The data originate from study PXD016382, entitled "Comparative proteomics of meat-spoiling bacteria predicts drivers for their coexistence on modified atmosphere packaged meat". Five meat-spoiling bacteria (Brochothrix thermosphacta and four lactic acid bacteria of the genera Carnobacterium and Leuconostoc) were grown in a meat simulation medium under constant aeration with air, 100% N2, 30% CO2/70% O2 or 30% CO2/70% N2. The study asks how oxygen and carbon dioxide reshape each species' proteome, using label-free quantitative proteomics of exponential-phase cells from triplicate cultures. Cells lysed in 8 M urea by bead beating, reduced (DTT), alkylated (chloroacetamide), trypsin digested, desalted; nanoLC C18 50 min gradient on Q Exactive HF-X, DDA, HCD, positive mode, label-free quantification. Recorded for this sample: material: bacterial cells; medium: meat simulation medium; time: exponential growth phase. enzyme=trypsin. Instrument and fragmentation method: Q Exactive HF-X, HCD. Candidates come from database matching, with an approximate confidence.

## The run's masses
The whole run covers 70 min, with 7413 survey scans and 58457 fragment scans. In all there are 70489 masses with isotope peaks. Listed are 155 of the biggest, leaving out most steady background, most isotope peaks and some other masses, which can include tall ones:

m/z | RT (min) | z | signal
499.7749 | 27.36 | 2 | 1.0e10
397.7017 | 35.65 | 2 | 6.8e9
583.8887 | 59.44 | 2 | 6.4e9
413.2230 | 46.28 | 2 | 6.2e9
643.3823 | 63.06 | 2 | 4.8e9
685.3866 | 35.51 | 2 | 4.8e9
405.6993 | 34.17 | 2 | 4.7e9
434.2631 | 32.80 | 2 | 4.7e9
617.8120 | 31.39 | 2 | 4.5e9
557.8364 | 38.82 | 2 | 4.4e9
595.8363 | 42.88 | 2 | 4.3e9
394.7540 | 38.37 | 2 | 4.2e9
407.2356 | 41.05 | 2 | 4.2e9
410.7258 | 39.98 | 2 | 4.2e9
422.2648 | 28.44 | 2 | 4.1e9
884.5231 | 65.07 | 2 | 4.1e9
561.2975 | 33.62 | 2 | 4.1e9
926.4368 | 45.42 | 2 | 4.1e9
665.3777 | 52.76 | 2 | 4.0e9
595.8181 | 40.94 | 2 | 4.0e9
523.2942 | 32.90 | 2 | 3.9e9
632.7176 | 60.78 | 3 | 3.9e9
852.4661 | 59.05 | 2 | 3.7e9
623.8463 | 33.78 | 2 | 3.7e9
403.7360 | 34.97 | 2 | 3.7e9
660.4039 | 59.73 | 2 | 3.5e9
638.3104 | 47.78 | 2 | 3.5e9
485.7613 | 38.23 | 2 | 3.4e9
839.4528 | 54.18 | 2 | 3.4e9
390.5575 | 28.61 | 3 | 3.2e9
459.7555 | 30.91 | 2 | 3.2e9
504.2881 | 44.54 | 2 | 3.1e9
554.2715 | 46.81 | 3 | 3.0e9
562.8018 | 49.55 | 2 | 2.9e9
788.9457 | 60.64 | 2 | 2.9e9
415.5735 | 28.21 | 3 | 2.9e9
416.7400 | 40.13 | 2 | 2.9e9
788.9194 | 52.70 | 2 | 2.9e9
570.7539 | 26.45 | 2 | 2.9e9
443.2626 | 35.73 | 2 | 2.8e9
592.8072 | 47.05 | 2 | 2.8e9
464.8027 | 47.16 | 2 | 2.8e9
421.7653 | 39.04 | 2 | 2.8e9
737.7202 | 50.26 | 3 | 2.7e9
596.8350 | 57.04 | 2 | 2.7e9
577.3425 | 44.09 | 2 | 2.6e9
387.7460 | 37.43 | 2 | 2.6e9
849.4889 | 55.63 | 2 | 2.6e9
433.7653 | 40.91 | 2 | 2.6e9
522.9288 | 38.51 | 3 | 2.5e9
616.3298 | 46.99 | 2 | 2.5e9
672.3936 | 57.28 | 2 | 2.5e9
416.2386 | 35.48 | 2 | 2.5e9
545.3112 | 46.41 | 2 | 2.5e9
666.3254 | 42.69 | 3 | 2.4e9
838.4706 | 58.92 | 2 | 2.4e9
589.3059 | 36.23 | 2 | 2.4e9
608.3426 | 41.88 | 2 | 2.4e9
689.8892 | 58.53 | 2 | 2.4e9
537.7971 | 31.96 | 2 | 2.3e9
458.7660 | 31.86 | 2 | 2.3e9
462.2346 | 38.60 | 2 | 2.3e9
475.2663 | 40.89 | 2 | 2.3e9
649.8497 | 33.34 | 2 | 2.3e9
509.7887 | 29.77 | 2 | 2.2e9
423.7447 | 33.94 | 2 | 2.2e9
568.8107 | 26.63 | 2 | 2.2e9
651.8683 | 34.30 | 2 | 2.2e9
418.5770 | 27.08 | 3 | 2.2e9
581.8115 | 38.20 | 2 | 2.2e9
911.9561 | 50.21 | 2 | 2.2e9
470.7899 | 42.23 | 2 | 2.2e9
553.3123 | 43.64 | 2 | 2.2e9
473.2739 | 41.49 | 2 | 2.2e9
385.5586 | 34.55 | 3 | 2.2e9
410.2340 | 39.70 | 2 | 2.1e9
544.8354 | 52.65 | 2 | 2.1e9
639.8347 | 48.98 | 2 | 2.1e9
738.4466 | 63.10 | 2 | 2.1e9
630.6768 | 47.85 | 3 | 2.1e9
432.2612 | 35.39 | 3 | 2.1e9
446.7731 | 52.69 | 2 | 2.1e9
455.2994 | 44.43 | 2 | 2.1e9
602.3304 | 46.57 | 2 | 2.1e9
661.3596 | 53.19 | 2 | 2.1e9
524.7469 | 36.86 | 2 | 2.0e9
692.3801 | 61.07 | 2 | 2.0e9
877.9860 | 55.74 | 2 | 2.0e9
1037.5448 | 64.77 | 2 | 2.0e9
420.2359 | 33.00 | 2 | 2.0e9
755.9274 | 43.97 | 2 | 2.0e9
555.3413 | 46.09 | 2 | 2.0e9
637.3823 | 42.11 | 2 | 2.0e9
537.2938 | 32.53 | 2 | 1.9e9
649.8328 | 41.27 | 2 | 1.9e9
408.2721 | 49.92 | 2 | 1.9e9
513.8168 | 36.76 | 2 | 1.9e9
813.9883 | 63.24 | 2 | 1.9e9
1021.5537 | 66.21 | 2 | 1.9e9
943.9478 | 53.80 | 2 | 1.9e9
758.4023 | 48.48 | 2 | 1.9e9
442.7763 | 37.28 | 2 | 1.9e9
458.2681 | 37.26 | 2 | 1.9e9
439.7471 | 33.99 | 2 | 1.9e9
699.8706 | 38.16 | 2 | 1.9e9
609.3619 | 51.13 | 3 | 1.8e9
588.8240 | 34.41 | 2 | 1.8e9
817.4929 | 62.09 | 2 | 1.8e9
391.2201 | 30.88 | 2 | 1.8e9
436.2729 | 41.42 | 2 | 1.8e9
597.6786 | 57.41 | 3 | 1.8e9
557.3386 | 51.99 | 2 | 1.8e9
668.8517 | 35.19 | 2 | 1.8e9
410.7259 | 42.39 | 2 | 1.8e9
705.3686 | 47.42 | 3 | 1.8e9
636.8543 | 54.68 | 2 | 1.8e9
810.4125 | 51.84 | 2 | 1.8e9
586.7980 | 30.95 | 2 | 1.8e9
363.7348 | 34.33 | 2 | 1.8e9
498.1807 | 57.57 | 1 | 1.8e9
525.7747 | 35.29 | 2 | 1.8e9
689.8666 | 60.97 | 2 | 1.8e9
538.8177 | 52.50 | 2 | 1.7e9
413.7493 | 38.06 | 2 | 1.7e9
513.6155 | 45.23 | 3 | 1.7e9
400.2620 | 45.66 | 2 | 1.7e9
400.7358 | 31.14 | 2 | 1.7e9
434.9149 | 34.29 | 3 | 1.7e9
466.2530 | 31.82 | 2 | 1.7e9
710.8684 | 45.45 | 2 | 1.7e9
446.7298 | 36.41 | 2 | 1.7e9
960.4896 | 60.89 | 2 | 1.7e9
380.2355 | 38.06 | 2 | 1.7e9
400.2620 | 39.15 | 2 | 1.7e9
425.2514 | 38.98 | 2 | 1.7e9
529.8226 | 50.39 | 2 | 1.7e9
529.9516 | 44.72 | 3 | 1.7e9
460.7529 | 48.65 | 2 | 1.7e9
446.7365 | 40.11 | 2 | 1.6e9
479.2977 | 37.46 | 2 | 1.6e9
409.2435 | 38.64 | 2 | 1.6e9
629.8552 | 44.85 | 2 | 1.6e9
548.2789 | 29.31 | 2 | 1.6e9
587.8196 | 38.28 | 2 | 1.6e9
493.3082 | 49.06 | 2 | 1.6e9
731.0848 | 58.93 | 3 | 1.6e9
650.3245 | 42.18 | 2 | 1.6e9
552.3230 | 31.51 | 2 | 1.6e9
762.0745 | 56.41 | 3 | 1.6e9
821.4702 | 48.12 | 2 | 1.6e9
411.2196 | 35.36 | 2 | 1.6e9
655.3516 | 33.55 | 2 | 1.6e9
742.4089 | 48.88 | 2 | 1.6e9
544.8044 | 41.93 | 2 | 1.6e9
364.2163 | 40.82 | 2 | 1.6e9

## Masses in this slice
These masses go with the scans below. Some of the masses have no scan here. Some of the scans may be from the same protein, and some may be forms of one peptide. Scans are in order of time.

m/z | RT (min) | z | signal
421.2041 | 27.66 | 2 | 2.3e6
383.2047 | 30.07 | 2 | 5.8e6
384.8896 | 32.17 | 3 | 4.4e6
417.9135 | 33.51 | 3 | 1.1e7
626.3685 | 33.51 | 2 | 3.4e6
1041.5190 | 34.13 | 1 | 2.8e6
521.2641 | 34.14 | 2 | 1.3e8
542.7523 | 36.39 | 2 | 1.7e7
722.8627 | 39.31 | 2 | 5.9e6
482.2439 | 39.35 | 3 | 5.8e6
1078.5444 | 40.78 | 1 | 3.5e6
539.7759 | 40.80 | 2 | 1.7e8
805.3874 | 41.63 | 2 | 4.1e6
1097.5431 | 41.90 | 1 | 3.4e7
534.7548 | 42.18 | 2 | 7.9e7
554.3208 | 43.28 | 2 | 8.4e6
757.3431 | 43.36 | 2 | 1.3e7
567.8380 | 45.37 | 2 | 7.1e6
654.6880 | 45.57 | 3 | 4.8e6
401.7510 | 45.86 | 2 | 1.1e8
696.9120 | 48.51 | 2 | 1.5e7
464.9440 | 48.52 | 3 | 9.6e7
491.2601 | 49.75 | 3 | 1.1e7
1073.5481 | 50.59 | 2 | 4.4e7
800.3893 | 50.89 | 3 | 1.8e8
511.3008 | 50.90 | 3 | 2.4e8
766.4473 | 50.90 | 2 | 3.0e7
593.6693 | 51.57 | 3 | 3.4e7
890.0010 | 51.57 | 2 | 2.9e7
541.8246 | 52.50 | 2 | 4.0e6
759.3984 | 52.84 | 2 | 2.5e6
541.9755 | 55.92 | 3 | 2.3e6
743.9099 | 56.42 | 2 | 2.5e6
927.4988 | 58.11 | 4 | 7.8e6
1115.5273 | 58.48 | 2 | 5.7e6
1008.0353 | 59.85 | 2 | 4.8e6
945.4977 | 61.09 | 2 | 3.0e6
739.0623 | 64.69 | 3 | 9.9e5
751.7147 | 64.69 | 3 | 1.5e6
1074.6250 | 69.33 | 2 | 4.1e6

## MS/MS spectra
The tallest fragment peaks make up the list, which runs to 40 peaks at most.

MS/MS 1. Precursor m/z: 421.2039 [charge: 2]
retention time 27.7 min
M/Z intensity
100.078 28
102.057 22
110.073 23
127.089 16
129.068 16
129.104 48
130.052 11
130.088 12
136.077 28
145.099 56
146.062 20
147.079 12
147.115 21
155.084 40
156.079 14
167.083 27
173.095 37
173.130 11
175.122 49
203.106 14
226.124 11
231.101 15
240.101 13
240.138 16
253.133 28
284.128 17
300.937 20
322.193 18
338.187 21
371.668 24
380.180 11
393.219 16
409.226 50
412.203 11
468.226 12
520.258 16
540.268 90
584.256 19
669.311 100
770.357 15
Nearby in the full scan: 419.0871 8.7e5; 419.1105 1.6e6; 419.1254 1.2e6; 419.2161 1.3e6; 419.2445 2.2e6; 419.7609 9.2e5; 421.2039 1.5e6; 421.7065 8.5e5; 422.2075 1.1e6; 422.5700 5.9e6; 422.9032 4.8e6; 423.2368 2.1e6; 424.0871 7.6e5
Leading candidate: ATEMAYR
Confidence in the match: confident, 99%
Close rivals: nothing close
Source protein: ATP-dependent zinc metalloprotease FtsH (ftsH, A0A1D2KGM4)
Labelled peaks: 102.06 immonium E, 136.08 immonium Y, 145.10 a2, 155.08 b2-H2O, 173.10 b2, 175.12 y1, 203.11 int. TE-CO, 231.10 int. TE, 284.13 b3-H2O, 338.19 y2, 409.23 y3, 540.27 y4, 669.31 y5, 770.36 y6

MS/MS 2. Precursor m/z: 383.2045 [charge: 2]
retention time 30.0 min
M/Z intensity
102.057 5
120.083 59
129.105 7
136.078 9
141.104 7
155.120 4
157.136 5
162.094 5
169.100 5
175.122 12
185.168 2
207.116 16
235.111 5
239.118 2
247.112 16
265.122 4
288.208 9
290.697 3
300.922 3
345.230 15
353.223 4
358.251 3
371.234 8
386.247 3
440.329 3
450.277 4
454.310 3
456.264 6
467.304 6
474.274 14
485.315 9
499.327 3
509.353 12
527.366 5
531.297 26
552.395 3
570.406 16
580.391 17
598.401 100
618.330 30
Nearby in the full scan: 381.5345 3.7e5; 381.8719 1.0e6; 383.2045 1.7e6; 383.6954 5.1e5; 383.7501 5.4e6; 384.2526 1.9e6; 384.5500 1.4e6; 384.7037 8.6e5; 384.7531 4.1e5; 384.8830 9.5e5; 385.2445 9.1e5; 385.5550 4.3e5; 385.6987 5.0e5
Leading candidate: FSGGEIR
Confidence in the match: confident, 98%
Close rivals: nothing close
Source protein: Pseudouridine synthase (yjbO, A0A2X0QQA0)
Labelled peaks: 102.06 immonium E, 120.08 immonium F, 175.12 y1, 207.12 a2, 235.11 b2, 288.21 y2, 456.26 y4-H2O, 474.27 y4, 531.30 y5, 618.33 y6

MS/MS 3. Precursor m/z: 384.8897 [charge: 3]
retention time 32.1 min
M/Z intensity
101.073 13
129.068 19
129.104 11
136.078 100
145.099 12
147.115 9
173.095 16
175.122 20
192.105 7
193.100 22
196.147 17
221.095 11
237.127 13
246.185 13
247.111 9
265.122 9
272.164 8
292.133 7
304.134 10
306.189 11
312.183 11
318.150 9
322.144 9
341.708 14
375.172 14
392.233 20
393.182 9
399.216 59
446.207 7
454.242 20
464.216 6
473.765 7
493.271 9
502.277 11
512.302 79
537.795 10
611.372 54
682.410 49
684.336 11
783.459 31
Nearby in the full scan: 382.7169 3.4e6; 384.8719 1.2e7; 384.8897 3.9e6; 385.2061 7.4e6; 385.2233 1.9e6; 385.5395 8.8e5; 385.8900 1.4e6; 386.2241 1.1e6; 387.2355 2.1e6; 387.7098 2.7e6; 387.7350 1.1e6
Leading candidate: none found

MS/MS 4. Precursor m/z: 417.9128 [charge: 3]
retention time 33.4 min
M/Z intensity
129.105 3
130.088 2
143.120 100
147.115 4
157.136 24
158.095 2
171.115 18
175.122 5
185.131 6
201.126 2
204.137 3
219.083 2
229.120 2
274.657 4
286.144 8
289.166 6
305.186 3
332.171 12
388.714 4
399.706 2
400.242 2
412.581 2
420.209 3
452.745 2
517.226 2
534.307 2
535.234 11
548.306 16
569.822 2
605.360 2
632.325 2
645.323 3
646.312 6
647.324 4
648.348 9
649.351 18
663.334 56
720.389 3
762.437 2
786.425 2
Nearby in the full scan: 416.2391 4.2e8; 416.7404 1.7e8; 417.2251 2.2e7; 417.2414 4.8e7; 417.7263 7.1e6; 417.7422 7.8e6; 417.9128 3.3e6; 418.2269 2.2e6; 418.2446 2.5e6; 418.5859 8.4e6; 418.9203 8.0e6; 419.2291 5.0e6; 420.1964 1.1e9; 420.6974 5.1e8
Leading candidate: LSELHQQGLVK
Confidence in the match: probable, 90%
Close rivals: nothing close
Source protein: Pseudouridine synthase (yjbO, A0A2X0QQA0)
Labelled peaks: 130.09 y1-NH3, 147.12 y1, 201.13 b2, 569.82 y10^2

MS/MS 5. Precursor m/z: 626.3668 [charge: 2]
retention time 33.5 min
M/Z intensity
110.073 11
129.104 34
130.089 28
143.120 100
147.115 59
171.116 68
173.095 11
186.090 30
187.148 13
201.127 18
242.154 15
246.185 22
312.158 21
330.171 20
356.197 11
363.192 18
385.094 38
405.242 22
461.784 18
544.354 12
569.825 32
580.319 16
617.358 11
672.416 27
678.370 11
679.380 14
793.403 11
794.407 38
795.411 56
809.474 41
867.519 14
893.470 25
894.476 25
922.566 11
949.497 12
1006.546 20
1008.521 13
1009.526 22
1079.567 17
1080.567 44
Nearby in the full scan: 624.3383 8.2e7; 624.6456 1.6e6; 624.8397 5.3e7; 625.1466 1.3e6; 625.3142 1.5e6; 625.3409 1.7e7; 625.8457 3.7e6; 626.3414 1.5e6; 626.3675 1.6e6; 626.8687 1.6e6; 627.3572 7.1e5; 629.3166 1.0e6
Same neutral mass as scan 4, at another charge and at about the same time. Recurring here: that scan's b2, y1 and y10^2.
Leading candidate: LSELHQQGLVK
Confidence in the match: confident, 99%
Close rivals: nothing close
Source protein: Pseudouridine synthase (yjbO, A0A2X0QQA0)
Labelled peaks: 110.07 immonium H, 129.10 y1-H2O, 130.09 y1-NH3, 147.12 y1, 201.13 b2, 246.19 y2, 312.16 b3-H2O, 330.17 b3, 405.24 y7^2, 461.78 y8^2, 544.35 y5, 569.83 y10^2, 580.32 b5, 617.36 precursor-H2O^2, 672.42 y6, 809.47 y7, 893.47 b8, 894.48 b8 isotope, 922.57 y8, 1006.55 b9

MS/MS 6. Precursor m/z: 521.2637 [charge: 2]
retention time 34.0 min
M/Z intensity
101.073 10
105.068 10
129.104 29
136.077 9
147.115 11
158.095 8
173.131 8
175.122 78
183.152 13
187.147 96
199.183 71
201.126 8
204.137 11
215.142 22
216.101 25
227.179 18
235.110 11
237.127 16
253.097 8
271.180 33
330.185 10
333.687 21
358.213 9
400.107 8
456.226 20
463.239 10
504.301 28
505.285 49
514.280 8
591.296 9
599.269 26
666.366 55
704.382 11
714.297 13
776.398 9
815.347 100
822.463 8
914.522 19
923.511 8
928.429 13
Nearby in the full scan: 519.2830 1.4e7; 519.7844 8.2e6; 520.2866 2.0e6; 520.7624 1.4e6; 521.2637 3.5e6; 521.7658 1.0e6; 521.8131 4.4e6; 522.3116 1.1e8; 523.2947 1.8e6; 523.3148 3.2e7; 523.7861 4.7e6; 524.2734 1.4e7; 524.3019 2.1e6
Leading candidate: IITDC[Carbamidomethyl]YTR
Confidence in the match: confident, 99%
Close rivals: nothing close
Source protein: ATP-dependent zinc metalloprotease FtsH (ftsH, A0A1D2KGM4)
Labelled peaks: 136.08 immonium Y, 158.10 y1-NH3, 175.12 y1, 199.18 a2, 227.18 b2, 599.27 y4, 714.30 y5, 815.35 y6, 928.43 y7

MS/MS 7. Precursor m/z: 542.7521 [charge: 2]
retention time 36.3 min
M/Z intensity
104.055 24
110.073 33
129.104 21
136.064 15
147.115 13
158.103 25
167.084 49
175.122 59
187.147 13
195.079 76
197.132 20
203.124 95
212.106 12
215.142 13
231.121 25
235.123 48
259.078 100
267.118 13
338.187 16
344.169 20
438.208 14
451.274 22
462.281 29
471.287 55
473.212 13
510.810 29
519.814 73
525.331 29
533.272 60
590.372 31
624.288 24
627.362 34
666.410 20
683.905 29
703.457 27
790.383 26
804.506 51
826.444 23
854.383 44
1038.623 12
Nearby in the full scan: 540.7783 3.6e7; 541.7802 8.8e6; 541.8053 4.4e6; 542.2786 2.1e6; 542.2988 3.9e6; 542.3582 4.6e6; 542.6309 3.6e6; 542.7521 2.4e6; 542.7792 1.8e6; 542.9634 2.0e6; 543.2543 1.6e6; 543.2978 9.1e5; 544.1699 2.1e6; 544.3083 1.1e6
Leading candidate: MVTEWGM[Oxidation]SK
Confidence in the match: confident, 99%
Close rivals: nothing close
Source protein: ATP-dependent zinc metalloprotease FtsH (ftsH, A0A1D2KGM4)
Labelled peaks: 104.06 immonium M, 147.12 y1, 203.12 a2, 438.21 y4, 624.29 y5, 854.38 y7

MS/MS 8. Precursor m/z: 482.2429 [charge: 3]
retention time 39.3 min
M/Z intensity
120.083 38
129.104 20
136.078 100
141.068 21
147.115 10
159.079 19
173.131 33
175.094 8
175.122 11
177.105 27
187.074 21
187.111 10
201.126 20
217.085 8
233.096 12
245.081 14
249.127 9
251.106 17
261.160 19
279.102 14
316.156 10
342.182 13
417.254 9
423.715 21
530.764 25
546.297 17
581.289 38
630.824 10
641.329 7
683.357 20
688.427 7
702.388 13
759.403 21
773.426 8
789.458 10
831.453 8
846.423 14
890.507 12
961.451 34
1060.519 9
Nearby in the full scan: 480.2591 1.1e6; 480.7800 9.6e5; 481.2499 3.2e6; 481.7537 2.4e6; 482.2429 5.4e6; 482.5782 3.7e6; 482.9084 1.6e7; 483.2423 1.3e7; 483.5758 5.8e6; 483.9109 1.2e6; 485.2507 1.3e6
Leading candidate: YDEFTTALKDNK
Confidence in the match: confident, 99%
Close rivals: nothing close
Source protein: ATP-dependent zinc metalloprotease FtsH (ftsH, A0A1D2KGM4)
Labelled peaks: 120.08 immonium F, 129.10 y1-H2O, 136.08 immonium Y, 147.12 y1, 251.11 a2, 261.16 y2, 279.10 b2, 641.33 y11^2, 789.46 y7, 890.51 y8
Probable second peptide in the scan: ADVTVDYHEIER (3+), giving 175.12 y1, 187.07 b2, 417.25 y3, 546.30 y4, 683.36 y5, 846.42 y6, 961.45 y7, 1060.52 y8

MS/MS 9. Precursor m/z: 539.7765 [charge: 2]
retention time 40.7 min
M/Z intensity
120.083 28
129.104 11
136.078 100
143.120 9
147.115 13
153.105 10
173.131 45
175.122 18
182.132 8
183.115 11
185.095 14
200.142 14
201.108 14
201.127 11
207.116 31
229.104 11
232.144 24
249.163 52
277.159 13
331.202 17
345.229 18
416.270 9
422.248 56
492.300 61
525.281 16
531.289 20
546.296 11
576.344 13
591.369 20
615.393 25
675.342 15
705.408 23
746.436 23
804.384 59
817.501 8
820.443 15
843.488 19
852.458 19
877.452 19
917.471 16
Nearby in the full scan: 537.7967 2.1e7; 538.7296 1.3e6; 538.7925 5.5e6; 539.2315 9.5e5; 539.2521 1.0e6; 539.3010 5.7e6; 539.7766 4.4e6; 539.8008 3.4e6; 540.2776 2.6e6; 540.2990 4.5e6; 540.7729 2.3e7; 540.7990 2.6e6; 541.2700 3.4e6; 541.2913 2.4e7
Leading candidate: GSNDNVFLGR
Confidence in the match: confident, 99%
Close rivals: nothing close
Source protein: ATP-dependent zinc metalloprotease FtsH (ftsH, A0A1D2KGM4)
Labelled peaks: 120.08 immonium F, 175.12 y1, 232.14 y2, 345.23 y3, 492.30 y4, 591.37 y5, 705.41 y6, 820.44 y7
Probable second peptide in the scan: YLEELEER (2+), giving 277.16 b2, 546.30 y4, 675.34 y5, 804.38 y6, 917.47 y7

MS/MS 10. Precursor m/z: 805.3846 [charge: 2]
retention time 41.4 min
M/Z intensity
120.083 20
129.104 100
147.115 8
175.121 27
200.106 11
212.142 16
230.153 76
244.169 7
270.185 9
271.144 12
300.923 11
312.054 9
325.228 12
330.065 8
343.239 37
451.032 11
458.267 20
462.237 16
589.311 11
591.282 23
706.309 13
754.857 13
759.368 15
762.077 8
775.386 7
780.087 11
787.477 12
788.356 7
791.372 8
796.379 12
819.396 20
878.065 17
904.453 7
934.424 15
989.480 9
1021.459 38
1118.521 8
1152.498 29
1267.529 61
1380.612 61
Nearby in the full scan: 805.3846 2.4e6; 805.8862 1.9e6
Leading candidate: TKIDMSDIDEATDR
Confidence in the match: confident, 99%
Close rivals: nothing close
Source protein: ATP-dependent zinc metalloprotease FtsH (ftsH, A0A1D2KGM4)
Labelled peaks: 175.12 y1, 212.14 b2-H2O, 230.15 b2, 325.23 b3-H2O, 343.24 b3, 458.27 b4, 462.24 y4, 589.31 b5, 591.28 y5, 706.31 y6, 754.86 y13^2, 791.37 b7, 796.38 precursor-H2O^2, 819.40 y7, 904.45 b8, 934.42 y8, 1021.46 y9, 1152.50 y10, 1267.53 y11, 1380.61 y12

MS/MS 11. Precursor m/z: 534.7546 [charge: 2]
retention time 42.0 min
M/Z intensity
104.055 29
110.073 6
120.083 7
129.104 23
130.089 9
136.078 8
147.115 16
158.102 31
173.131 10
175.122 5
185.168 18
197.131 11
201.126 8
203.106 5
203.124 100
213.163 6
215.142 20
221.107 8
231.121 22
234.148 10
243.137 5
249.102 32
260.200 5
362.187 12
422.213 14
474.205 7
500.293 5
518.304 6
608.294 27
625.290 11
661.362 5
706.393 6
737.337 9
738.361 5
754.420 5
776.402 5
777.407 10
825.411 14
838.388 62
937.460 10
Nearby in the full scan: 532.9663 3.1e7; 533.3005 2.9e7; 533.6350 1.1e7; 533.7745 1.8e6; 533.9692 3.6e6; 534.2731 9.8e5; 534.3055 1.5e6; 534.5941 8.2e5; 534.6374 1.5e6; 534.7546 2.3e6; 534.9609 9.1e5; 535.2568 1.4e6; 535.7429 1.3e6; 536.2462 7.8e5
Compared with scan 7, the neutral mass is about 16.00 Da lighter. Recurring here: scan 7's y1. Shifted by that mass: scan 7's y4 to 422.21, y5 to 608.29, y7 to 838.39.
Leading candidate: MVTEWGMSK
Confidence in the match: confident, 99%
Close rivals: nothing close
Source protein: ATP-dependent zinc metalloprotease FtsH (ftsH, A0A1D2KGM4)
Labelled peaks: 104.06 immonium M, 129.10 y1-H2O, 130.09 y1-NH3, 147.12 y1, 173.13 int. VT-CO, 201.13 int. VT, 203.12 a2, 231.12 b2, 234.15 y2, 422.21 y4, 474.21 int. TEWG, 608.29 y5, 737.34 y6, 838.39 y7, 937.46 y8

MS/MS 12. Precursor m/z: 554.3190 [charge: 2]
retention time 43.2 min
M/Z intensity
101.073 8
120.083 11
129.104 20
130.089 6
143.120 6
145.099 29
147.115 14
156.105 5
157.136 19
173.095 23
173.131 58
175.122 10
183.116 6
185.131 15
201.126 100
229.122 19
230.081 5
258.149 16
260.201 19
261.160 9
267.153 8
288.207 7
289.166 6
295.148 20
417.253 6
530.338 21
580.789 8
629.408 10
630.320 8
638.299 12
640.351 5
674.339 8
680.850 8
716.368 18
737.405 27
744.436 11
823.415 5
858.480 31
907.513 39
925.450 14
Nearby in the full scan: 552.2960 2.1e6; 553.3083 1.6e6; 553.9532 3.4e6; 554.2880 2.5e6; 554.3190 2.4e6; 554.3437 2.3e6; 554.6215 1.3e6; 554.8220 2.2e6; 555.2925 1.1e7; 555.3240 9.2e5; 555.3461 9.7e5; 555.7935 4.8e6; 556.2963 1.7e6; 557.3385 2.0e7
Leading candidate: TVGIGYTLQR
Confidence in the match: probable, 90%
Close rivals: nothing close
Source protein: LysR family transcriptional regulator (gltC, A0A1D2KXY6)
Labelled peaks: 101.07 immonium Q, 173.13 a2, 175.12 y1, 183.12 b2-H2O, 201.13 b2, 258.15 b3, 737.41 y6, 907.51 y8

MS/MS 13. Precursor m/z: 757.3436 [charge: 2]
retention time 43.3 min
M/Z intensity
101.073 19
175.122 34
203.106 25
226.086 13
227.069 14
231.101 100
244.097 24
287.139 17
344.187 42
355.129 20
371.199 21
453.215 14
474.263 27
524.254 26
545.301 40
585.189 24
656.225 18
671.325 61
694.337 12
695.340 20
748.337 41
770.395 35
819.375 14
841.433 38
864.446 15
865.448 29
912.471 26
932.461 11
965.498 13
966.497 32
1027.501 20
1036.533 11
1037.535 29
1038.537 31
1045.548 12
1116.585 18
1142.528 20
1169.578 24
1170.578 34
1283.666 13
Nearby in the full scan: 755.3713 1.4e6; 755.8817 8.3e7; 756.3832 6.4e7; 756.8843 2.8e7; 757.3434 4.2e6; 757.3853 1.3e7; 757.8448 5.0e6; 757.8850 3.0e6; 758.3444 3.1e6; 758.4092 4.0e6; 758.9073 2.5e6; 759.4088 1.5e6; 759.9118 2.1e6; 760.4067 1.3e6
Leading candidate: QDQDDAAVFAYDR
Confidence in the match: confident, 99%
Close rivals: nothing close
Source protein: Alpha,alpha-phosphotrehalase (treC, A0A1D2LT62)
Labelled peaks: 101.07 a1, 175.12 y1, 226.09 b2-H2O, 227.07 b2-NH3, 244.10 b2, 355.13 b3-NH3, 453.22 y3, 524.25 y4, 585.19 b5-NH3, 656.23 b6-NH3, 671.33 y5, 748.34 precursor-H2O^2, 770.40 y6, 841.43 y7, 912.47 y8, 1027.50 y9, 1142.53 y10
Probable second peptide in the scan: TEIMATGLYNQNR (2+), giving 231.10 b2, 344.19 b3, 694.34 y5, 864.45 y7, 965.50 y8, 1036.53 y9

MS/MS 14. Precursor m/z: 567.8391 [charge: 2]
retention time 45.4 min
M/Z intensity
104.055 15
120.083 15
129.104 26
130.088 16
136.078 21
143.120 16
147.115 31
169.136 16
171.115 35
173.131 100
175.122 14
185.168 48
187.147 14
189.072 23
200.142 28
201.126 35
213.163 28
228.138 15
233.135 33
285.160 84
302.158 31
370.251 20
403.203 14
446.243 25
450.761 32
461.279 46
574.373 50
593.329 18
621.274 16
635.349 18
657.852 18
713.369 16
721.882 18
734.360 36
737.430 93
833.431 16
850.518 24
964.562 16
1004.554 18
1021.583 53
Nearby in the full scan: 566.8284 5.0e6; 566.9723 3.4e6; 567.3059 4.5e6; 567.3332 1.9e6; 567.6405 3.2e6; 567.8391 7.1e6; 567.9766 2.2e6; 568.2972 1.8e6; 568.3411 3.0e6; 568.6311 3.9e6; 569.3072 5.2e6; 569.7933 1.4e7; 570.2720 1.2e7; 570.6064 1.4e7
Leading candidate: IGNLYLSQVK
Confidence in the match: confident, 99%
Close rivals: nothing close
Source protein: LysR family transcriptional regulator (gltC, A0A1D2KXY6)
Labelled peaks: 129.10 y1-H2O, 130.09 y1-NH3, 136.08 immonium Y, 143.12 a2, 147.12 y1, 171.12 b2, 285.16 b3, 461.28 y4, 737.43 y6, 850.52 y7, 964.56 y8, 1004.55 y9-NH3, 1021.58 y9
Probable second peptide in the scan: MGLVLDM[Oxidation]SPR (2+), giving 175.12 y1, 189.07 b2, 302.16 b3, 621.27 y5, 734.36 y6, 833.43 y7

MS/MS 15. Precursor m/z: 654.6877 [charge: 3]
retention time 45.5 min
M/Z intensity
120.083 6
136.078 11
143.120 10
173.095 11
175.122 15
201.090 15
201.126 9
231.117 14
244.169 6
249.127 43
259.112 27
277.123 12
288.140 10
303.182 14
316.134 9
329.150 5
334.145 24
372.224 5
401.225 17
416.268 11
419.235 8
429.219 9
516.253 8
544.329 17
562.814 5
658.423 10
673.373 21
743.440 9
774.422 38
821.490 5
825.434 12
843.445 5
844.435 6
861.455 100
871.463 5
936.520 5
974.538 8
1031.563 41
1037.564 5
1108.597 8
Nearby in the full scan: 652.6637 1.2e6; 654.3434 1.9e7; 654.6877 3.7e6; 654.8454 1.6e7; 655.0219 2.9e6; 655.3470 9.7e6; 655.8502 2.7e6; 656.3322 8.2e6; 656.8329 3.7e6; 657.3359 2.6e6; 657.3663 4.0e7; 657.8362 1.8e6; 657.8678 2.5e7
Leading candidate: KAENIVSEYANPEIGTVK
Confidence in the match: possible, 60%
Close rivals: something else, possible, 40%
Source protein: LysR family transcriptional regulator (gltC, A0A1D2KXY6), if the peptide is right
Labelled peaks: 136.08 immonium Y, 372.22 y7^2, 743.44 y7, 871.46 b8

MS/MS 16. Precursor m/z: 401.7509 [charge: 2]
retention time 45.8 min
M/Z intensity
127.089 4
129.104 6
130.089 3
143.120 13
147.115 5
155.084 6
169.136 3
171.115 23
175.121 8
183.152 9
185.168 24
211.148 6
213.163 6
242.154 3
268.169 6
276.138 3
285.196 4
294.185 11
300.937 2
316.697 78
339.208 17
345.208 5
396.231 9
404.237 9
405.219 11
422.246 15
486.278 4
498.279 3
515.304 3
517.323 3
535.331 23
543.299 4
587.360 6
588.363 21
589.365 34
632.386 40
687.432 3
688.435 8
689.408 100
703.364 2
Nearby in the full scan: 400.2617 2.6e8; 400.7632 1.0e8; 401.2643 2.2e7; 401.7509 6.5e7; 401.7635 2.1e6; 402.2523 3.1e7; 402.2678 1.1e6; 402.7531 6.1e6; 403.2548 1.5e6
Leading candidate: IGPLQFK
Confidence in the match: confident, 99%
Close rivals: nothing close
Source protein: ATP-dependent zinc metalloprotease FtsH (ftsH, A0A1D2KGM4)
Labelled peaks: 127.09 int. GP-CO, 129.10 y1-H2O, 130.09 y1-NH3, 143.12 a2, 147.12 y1, 155.08 int. GP, 171.12 b2, 183.15 int. PL-CO, 211.15 int. PL, 242.15 int. LQ, 268.17 b3, 276.14 int. QF, 294.19 y2, 316.70 y5^2, 339.21 int. PLQ, 345.21 y6^2, 396.23 int. GPLQ, 404.24 y3-H2O, 405.22 y3-NH3, 422.25 y3, 486.28 int. PLQF, 517.32 y4-H2O, 535.33 y4, 632.39 y5, 689.41 y6

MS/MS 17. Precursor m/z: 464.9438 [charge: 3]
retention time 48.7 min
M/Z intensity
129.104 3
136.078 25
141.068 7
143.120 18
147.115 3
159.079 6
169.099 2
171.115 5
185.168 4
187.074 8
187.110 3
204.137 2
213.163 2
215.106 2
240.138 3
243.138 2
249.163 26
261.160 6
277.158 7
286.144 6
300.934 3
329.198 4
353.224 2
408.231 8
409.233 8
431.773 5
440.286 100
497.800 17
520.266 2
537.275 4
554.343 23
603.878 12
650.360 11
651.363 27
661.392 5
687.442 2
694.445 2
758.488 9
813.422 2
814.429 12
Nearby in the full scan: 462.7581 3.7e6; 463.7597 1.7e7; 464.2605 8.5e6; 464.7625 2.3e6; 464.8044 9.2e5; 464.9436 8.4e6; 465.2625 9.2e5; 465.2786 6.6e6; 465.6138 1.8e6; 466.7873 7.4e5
Leading candidate: ADVLDPALLRPGR
Confidence in the match: confident, 99%
Close rivals: nothing close
Source protein: ATP-dependent zinc metalloprotease FtsH (ftsH, A0A1D2KGM4)
Labelled peaks: 159.08 a2, 169.10 int. PA, 185.17 int. VL-CO, 187.07 b2, 187.11 int. DV-CO, 213.16 int. VL, 215.11 int. DV, 286.14 b3, 329.20 y3, 431.77 y8-NH3^2, 440.29 y8^2, 497.80 y9^2, 554.34 y10^2, 603.88 y11^2, 661.39 y12^2, 694.45 y6-NH3

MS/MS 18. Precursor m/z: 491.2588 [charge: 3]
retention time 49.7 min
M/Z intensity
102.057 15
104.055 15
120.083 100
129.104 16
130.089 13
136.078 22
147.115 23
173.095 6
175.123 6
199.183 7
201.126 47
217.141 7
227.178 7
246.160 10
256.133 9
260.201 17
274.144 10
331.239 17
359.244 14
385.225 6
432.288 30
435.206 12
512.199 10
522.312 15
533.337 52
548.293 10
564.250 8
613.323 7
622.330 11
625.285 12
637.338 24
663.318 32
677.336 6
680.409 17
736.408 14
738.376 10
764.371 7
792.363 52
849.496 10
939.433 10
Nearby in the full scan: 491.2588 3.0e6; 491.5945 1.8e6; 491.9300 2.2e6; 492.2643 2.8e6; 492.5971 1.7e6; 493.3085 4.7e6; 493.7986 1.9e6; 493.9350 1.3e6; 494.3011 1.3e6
Leading candidate: DIRYDEFTTALK
Confidence in the match: confident, 99%
Close rivals: nothing close
Source protein: ATP-dependent zinc metalloprotease FtsH (ftsH, A0A1D2KGM4)
Labelled peaks: 102.06 immonium E, 120.08 immonium F, 129.10 y1-H2O, 130.09 y1-NH3, 136.08 immonium Y, 147.12 y1, 173.10 int. TA, 201.13 a2, 256.13 int. TTA-H2O, 260.20 y2, 274.14 int. TTA, 331.24 y3, 385.23 b3, 432.29 y4, 435.21 int. RYD, 533.34 y5, 548.29 b4, 564.25 int. RYDE, 613.32 y10-H2O^2, 622.33 y10^2, 663.32 b5, 680.41 y6, 764.37 a6, 792.36 b6, 939.43 b7
Probable second peptide in the scan: MNEHILVDYIAR (3+), giving 175.12 y1, 246.16 y2, 359.24 y3, 512.20 b4, 522.31 y4, 625.29 b5, 637.34 y5, 736.41 y6, 738.38 b6, 849.50 y7

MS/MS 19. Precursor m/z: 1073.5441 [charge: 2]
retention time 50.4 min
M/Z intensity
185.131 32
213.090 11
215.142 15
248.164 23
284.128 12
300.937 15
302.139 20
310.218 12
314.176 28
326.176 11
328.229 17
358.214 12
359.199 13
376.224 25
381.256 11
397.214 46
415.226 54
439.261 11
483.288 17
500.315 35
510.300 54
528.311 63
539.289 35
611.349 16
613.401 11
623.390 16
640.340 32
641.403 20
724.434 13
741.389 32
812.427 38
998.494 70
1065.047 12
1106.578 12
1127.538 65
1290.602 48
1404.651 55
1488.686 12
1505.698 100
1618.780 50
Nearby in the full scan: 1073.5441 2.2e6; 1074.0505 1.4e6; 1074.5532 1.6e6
Leading candidate: LAETLLTNYEGEATTYQTK
Confidence in the match: confident, 99%
Close rivals: nothing close
Source protein: Alpha,alpha-phosphotrehalase (treC, A0A1D2LT62)
Labelled peaks: 185.13 b2, 215.14 int. TL, 248.16 y2, 284.13 int. AET-H2O, 302.14 int. AET, 310.22 int. TLL-H2O, 314.18 b3, 328.23 int. TLL, 358.21 y3-H2O, 359.20 y3-NH3, 376.22 y3, 397.21 b4-H2O, 415.23 b4, 500.32 a5, 510.30 b5-H2O, 528.31 b5, 539.29 y4, 613.40 a6, 623.39 b6-H2O, 640.34 y5, 641.40 b6, 724.43 b7-H2O, 741.39 y6, 812.43 y7, 998.49 y9, 1127.54 y10, 1290.60 y11, 1404.65 y12, 1505.70 y13, 1618.78 y14

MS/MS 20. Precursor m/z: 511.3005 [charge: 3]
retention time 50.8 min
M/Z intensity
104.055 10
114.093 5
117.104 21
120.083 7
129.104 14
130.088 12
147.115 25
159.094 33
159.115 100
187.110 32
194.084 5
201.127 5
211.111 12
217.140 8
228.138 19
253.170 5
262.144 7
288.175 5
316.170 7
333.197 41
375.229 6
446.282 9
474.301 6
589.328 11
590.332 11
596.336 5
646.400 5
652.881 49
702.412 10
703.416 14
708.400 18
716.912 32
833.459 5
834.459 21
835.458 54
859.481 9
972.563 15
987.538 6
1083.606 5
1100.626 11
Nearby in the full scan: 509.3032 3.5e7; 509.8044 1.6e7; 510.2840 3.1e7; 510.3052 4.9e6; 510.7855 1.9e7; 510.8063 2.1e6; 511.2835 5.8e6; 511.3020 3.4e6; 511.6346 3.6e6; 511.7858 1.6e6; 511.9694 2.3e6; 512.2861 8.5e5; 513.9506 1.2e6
Leading candidate: VQLRPYESIIWK
Confidence in the match: confident, 99%
Close rivals: nothing close
Source protein: Alpha,alpha-phosphotrehalase (treC, A0A1D2LT62)
Labelled peaks: 129.10 y1-H2O, 130.09 y1-NH3, 147.12 y1, 159.09 immonium W, 211.11 b2-NH3, 228.14 b2, 316.17 y2-NH3, 333.20 y2, 446.28 y3, 596.34 y9^2, 646.40 y5, 652.88 y10^2, 708.40 y11-NH3^2, 716.91 y11^2

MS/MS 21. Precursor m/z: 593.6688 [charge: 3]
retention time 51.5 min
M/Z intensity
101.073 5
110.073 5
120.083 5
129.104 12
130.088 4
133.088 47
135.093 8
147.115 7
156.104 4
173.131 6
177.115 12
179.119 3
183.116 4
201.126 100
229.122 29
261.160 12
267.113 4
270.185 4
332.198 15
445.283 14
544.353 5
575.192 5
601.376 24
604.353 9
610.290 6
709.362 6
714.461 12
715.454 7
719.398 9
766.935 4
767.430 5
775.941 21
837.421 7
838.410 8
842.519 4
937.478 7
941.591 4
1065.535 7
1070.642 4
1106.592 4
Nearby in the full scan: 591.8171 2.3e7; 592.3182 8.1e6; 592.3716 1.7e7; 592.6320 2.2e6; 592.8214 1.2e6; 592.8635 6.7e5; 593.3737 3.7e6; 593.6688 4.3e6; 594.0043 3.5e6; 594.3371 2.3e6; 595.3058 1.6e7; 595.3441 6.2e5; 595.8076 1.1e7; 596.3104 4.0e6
Leading candidate: DILTEHEVQLGVIANK
Confidence in the match: confident, 99%
Close rivals: nothing close
Source protein: ATP-dependent zinc metalloprotease FtsH (ftsH, A0A1D2KGM4)
Labelled peaks: 101.07 immonium Q, 110.07 immonium H, 129.10 y1-H2O, 130.09 y1-NH3, 147.12 y1, 201.13 a2, 229.12 b2, 261.16 y2, 267.11 int. EH, 270.19 int. LGV, 332.20 y3, 445.28 y4, 544.35 y5, 601.38 y6, 604.35 y11^2, 709.36 b6, 714.46 y7, 719.40 y13^2, 766.94 y14-H2O^2, 767.43 y14-NH3^2, 775.94 y14^2, 838.41 b7, 842.52 y8, 937.48 b8, 941.59 y9, 1065.54 b9, 1070.64 y10

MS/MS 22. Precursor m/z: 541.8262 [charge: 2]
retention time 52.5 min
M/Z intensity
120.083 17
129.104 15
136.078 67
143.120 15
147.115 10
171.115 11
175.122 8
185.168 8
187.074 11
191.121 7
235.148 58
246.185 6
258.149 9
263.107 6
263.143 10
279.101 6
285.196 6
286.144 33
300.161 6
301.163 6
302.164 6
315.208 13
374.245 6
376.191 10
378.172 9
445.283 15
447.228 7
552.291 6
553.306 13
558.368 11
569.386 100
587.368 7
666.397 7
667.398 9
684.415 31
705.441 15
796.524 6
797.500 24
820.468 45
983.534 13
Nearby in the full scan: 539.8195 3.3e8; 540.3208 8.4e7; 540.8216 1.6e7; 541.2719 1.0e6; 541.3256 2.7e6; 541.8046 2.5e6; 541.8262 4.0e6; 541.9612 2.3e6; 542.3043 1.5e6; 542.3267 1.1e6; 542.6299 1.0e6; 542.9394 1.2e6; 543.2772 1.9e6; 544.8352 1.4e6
Compared with scan 17, the neutral mass is about 310.17 Da lighter. Shared peaks include that scan's b2 and b3. Moved by the same mass, divided by the ion's charge: that scan's y8^2 to 285.20 (y5^2 here).
Leading candidate: ADVLDPALLR
Confidence in the match: probable, 90%
Close rivals: nothing close
Source protein: ATP-dependent zinc metalloprotease FtsH (ftsH, A0A1D2KGM4)
Labelled peaks: 175.12 y1, 187.07 b2, 258.15 a3, 285.20 y5^2, 286.14 b3, 569.39 y5, 666.40 y6-H2O, 684.42 y6, 797.50 y7

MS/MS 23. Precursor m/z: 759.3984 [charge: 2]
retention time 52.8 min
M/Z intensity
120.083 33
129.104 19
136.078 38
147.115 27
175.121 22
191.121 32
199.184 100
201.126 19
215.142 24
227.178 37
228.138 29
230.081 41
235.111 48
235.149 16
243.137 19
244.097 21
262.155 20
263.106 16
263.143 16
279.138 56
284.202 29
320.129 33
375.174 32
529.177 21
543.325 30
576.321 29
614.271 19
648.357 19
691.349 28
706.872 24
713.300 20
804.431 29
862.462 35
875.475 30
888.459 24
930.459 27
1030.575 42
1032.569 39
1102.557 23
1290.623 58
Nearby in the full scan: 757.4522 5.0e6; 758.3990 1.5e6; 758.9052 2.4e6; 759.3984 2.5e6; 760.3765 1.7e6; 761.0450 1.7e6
Leading candidate: LENEGLDVC[Carbamidomethyl]LLSR
Confidence in the match: probable, 90%
Close rivals: nothing close
Source protein: Transcriptional regulator (ytcD, A0A1D2KGF9)
Labelled peaks: 175.12 y1, 215.14 a2, 243.14 b2, 262.16 y2, 648.36 y5, 862.46 y7, 1032.57 y9

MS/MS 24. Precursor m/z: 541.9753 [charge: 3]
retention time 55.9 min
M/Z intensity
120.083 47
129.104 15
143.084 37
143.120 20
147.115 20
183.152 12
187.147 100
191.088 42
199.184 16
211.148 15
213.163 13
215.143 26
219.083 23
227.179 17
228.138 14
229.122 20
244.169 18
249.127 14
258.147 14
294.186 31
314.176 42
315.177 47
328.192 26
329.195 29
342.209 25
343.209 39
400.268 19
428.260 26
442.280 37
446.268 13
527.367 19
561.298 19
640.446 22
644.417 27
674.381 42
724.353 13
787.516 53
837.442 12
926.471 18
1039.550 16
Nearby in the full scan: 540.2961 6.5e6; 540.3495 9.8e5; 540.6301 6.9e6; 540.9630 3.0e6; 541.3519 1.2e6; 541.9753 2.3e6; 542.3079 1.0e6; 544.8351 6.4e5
Leading candidate: TIIGTVLDEAEVVHK
Confidence in the match: unlikely, 35%
Close rivals: something else, likely, 65%
Source protein: ATP-dependent zinc metalloprotease FtsH (ftsH, A0A1D2KGM4), if the peptide is right
Labelled peaks: 147.12 y1, 187.15 a2, 215.14 b2, 561.30 y10-NH3^2, 926.47 y8, 1039.55 y9

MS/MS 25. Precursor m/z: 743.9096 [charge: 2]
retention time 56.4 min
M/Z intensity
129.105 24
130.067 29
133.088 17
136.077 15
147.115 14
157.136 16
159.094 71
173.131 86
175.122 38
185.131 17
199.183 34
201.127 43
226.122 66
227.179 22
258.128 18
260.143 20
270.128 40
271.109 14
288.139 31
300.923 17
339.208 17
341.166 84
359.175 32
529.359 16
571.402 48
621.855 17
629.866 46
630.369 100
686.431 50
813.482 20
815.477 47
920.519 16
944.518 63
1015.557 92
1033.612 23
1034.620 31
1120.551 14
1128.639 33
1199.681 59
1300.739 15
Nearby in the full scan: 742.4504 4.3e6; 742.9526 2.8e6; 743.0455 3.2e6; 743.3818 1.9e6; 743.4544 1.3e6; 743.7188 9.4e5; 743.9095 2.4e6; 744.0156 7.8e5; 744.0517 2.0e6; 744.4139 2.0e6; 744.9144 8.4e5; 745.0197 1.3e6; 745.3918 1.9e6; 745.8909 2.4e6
Leading candidate: WTALAEEN[Deamidated]GLLLR
Confidence in the match: confident, 99%
Close rivals: nothing close
Source protein: Pseudouridine synthase (yjbO, A0A2X0QQA0)
Labelled peaks: 157.14 int. AL-CO, 159.09 immonium W, 175.12 y1, 185.13 int. AL, 199.18 int. LL-CO, 227.18 int. LL, 260.14 a2, 270.13 b2-H2O, 288.14 b2, 341.17 b3-H2O, 359.18 b3, 571.40 y5, 686.43 y6, 815.48 y7, 944.52 y8, 1015.56 y9, 1128.64 y10, 1199.68 y11, 1300.74 y12

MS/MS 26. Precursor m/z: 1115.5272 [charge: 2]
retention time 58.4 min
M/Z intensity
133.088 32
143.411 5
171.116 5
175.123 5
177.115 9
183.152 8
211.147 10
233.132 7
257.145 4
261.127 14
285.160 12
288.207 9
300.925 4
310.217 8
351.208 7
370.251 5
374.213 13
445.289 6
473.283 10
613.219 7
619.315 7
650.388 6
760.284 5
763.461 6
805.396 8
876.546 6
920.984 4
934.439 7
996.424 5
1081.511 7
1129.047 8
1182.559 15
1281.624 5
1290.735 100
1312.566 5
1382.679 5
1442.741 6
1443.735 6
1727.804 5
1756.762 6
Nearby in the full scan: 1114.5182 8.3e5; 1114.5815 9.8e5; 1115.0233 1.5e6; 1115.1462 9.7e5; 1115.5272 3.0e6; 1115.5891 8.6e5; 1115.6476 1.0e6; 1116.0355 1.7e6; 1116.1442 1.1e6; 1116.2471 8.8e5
Leading candidate: VAANFTDETVTFEWSEDIR
Confidence in the match: probable, 90%
Close rivals: nothing close
Source protein: Alpha,alpha-phosphotrehalase (treC, A0A1D2LT62)
Labelled peaks: 171.12 b2, 175.12 y1, 288.21 y2, 619.32 y5, 805.40 y6, 934.44 y7, 1081.51 y8, 1182.56 y9, 1281.62 y10, 1382.68 y11, 1727.80 y14

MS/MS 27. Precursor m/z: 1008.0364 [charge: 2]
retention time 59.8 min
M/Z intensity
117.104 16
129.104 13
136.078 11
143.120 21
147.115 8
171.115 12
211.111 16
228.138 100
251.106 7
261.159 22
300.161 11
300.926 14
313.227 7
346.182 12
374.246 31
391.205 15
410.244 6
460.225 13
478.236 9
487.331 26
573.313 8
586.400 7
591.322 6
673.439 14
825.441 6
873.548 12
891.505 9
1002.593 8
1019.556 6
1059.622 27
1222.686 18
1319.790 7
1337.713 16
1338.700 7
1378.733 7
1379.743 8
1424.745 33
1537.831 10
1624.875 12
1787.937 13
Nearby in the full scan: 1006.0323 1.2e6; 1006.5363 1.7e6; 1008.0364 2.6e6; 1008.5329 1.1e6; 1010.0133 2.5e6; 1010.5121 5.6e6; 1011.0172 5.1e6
Leading candidate: VQYSLSDYGESLSVILNK
Confidence in the match: confident, 99%
Close rivals: nothing close
Source protein: Transcriptional regulator (ytcD, A0A1D2KGF9)
Labelled peaks: 129.10 y1-H2O, 136.08 immonium Y, 147.12 y1, 211.11 b2-NH3, 228.14 b2, 251.11 int. YS, 261.16 y2, 374.25 y3, 391.21 b3, 460.23 b4-H2O, 478.24 b4, 487.33 y4, 573.31 b5-H2O, 586.40 y5, 591.32 b5, 673.44 y6, 873.55 y8, 1002.59 y9, 1059.62 y10, 1222.69 y11, 1337.71 y12, 1424.75 y13, 1537.83 y14, 1624.88 y15, 1787.94 y16

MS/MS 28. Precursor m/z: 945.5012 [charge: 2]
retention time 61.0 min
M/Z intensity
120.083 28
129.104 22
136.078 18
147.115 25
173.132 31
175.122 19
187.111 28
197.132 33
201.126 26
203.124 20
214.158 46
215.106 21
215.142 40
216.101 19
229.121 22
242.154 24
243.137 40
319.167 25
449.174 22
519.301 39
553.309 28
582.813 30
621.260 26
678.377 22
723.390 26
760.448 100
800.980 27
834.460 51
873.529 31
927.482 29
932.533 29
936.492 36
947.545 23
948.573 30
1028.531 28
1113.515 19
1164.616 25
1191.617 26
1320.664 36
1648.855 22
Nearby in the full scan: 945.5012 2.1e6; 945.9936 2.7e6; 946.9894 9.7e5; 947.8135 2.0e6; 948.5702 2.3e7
Leading candidate: QITNLEDELGVELFNR
Confidence in the match: probable, 90%
Close rivals: nothing close
Source protein: LysR family transcriptional regulator (gltC, A0A1D2KXY6)
Labelled peaks: 120.08 immonium F, 175.12 y1, 214.16 a2, 242.15 b2, 553.31 b5-NH3, 834.46 y7, 936.49 precursor-H2O^2, 947.55 y8, 1191.62 y10, 1320.66 y11, 1648.86 y14

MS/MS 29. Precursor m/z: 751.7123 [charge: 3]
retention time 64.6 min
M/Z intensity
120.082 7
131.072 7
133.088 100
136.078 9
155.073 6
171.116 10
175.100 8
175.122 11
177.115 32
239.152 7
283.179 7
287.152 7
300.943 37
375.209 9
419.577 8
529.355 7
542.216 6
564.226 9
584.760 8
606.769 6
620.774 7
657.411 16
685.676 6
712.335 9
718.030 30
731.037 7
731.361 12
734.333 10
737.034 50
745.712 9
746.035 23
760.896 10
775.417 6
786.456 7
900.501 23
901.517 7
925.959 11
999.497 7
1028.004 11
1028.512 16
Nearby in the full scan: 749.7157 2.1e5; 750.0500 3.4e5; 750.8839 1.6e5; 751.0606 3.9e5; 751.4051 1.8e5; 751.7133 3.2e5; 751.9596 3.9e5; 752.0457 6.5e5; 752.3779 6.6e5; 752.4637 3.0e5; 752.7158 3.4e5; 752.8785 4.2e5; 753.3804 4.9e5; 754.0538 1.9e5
Leading candidate: TPGFSGADLENLLNEGALVAAR with a calcium ion in place of two protons (+37.947 Da) (unlocalised)
Confidence in the match: possible, 40%
Close rivals: something else, possible, 60%
Source protein: ATP-dependent zinc metalloprotease FtsH (ftsH, A0A1D2KGM4), if the peptide is right
Labelled peaks: 120.08 immonium F, 171.12 a2, 175.12 y1, 529.36 y5, 657.41 y7, 685.68 y20^3, 718.03 y21^3, 745.71 precursor-H2O^3, 746.04 precursor-NH3^3, 760.90 y14^2, 786.46 y8, 900.50 y9, 925.96 y18^2, 999.50 y19^2, 1028.00 y20^2, 1028.51 y20^2 isotope

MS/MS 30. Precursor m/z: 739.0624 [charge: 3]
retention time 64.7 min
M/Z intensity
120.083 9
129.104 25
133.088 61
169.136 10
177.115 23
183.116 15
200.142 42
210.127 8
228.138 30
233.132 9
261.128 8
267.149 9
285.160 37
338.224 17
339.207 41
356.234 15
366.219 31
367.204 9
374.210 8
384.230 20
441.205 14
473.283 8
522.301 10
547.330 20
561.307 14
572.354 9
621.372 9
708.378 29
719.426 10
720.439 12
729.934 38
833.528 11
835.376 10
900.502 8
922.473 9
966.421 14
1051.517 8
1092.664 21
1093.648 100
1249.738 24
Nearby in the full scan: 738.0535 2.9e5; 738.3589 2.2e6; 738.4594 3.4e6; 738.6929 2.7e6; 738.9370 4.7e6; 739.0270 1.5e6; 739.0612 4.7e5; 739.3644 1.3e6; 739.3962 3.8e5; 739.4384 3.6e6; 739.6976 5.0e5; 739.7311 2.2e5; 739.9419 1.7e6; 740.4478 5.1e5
Leading candidate: TPGFSGADLENLLNEGALVAAR
Confidence in the match: possible, 60%
Close rivals: something else, possible, 40%
Source protein: ATP-dependent zinc metalloprotease FtsH (ftsH, A0A1D2KGM4), if the peptide is right
Labelled peaks: 120.08 immonium F, 228.14 a3, 900.50 y9

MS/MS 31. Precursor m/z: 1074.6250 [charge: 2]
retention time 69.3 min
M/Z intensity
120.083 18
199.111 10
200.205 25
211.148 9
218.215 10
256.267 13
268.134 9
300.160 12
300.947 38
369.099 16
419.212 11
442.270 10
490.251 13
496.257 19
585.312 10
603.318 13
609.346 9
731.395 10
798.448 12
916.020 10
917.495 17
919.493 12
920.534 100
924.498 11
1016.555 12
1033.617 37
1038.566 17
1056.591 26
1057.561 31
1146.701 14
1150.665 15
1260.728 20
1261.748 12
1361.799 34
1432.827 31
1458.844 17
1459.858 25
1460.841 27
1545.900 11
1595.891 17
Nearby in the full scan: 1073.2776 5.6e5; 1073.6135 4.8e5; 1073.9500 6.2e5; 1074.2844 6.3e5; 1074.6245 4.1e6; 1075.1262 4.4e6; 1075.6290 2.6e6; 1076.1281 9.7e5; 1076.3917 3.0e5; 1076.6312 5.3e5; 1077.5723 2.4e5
Leading candidate: IGFPTSLATNLLPTLISSFR
Confidence in the match: confident, 99%
Close rivals: nothing close
Source protein: LysR family transcriptional regulator (gltC, A0A1D2KXY6)
Labelled peaks: 120.08 immonium F, 199.11 int. PT, 211.15 int. LP, 442.27 int. TNLL, 496.26 y4, 585.31 b6-H2O, 603.32 b6, 609.35 y5, 916.02 y17^2, 920.53 y8, 1033.62 y9, 1146.70 y10, 1260.73 y11, 1361.80 y12, 1432.83 y13, 1545.90 y14

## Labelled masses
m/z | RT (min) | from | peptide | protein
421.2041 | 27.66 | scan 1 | ATEMAYR | ftsH
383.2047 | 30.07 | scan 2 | FSGGEIR | yjbO
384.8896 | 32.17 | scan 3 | unassigned | -
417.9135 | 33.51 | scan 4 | LSELHQQGLVK | yjbO
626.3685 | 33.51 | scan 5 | LSELHQQGLVK | yjbO
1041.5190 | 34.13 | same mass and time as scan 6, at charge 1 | IITDC[Carbamidomethyl]YTR | ftsH
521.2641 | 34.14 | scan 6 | IITDC[Carbamidomethyl]YTR | ftsH
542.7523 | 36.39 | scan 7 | MVTEWGM[Oxidation]SK | ftsH
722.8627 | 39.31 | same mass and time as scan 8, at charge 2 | YDEFTTALKDNK | ftsH
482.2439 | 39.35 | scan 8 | YDEFTTALKDNK | ftsH
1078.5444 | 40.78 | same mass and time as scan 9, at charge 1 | GSNDNVFLGR | ftsH
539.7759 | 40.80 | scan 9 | GSNDNVFLGR | ftsH
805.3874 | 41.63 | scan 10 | TKIDMSDIDEATDR | ftsH
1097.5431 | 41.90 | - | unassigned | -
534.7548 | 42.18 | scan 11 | MVTEWGMSK | ftsH
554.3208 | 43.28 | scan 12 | TVGIGYTLQR | gltC
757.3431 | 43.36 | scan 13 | QDQDDAAVFAYDR | treC
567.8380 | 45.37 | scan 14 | IGNLYLSQVK | gltC
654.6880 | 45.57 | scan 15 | KAENIVSEYANPEIGTVK (uncertain) | gltC, if the peptide is right
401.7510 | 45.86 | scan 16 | IGPLQFK | ftsH
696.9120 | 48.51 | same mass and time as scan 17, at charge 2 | ADVLDPALLRPGR | ftsH
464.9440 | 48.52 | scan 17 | ADVLDPALLRPGR | ftsH
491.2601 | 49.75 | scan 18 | DIRYDEFTTALK | ftsH
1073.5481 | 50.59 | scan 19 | LAETLLTNYEGEATTYQTK | treC
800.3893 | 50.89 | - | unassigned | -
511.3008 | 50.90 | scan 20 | VQLRPYESIIWK | treC
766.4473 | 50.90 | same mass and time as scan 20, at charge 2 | VQLRPYESIIWK | treC
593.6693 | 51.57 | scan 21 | DILTEHEVQLGVIANK | ftsH
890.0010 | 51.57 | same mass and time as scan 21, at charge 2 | DILTEHEVQLGVIANK | ftsH
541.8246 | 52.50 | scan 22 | ADVLDPALLR | ftsH
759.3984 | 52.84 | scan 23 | LENEGLDVC[Carbamidomethyl]LLSR | ytcD
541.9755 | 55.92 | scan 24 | TIIGTVLDEAEVVHK (only a guess) | ftsH, if the peptide is right
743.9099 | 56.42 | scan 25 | WTALAEEN[Deamidated]GLLLR | yjbO
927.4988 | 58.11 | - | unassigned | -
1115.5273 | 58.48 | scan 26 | VAANFTDETVTFEWSEDIR | treC
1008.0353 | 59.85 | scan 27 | VQYSLSDYGESLSVILNK | ytcD
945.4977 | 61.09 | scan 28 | QITNLEDELGVELFNR | gltC
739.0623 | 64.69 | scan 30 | TPGFSGADLENLLNEGALVAAR (uncertain) | ftsH, if the peptide is right
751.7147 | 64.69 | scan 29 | TPGFSGADLENLLNEGALVAAR with a calcium ion in place of two protons (+37.947 Da); the site is not settled (only a guess) | ftsH, if the peptide is right
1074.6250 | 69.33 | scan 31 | IGFPTSLATNLLPTLISSFR | gltC

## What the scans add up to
- Scans 1, 6, 7, 8, 9, 10, 11, 16, 17, 18, 21 and 22: 11 peptides of ATP-dependent zinc metalloprotease FtsH (ftsH, A0A1D2KGM4). These scans cover residues 34-48, 320-332, 398-411, 514-529, 531-547, 570-577 and 580-595 of its 676 residues. Scans 24, 29 and 30 may belong here too.
- Scans 2, 4, 5 and 25: 3 peptides of Pseudouridine synthase (yjbO, A0A2X0QQA0). These scans cover residues 5-17, 35-41 and 153-163 of its 293 residues.
- Scans 12, 14, 28 and 31: 4 peptides of LysR family transcriptional regulator (gltC, A0A1D2KXY6). These scans cover residues 35-50, 60-69, 95-114 and 267-276 of its 301 residues. Scan 15 may belong here too.
- Scans 13, 19, 20 and 26: 4 peptides of Alpha,alpha-phosphotrehalase (treC, A0A1D2LT62). These scans cover residues 481-493 and 502-551 of its 556 residues.
- Scans 23 and 27: 2 peptides of Transcriptional regulator (ytcD, A0A1D2KGF9). These scans cover residues 75-92 and 104-116 of its 121 residues.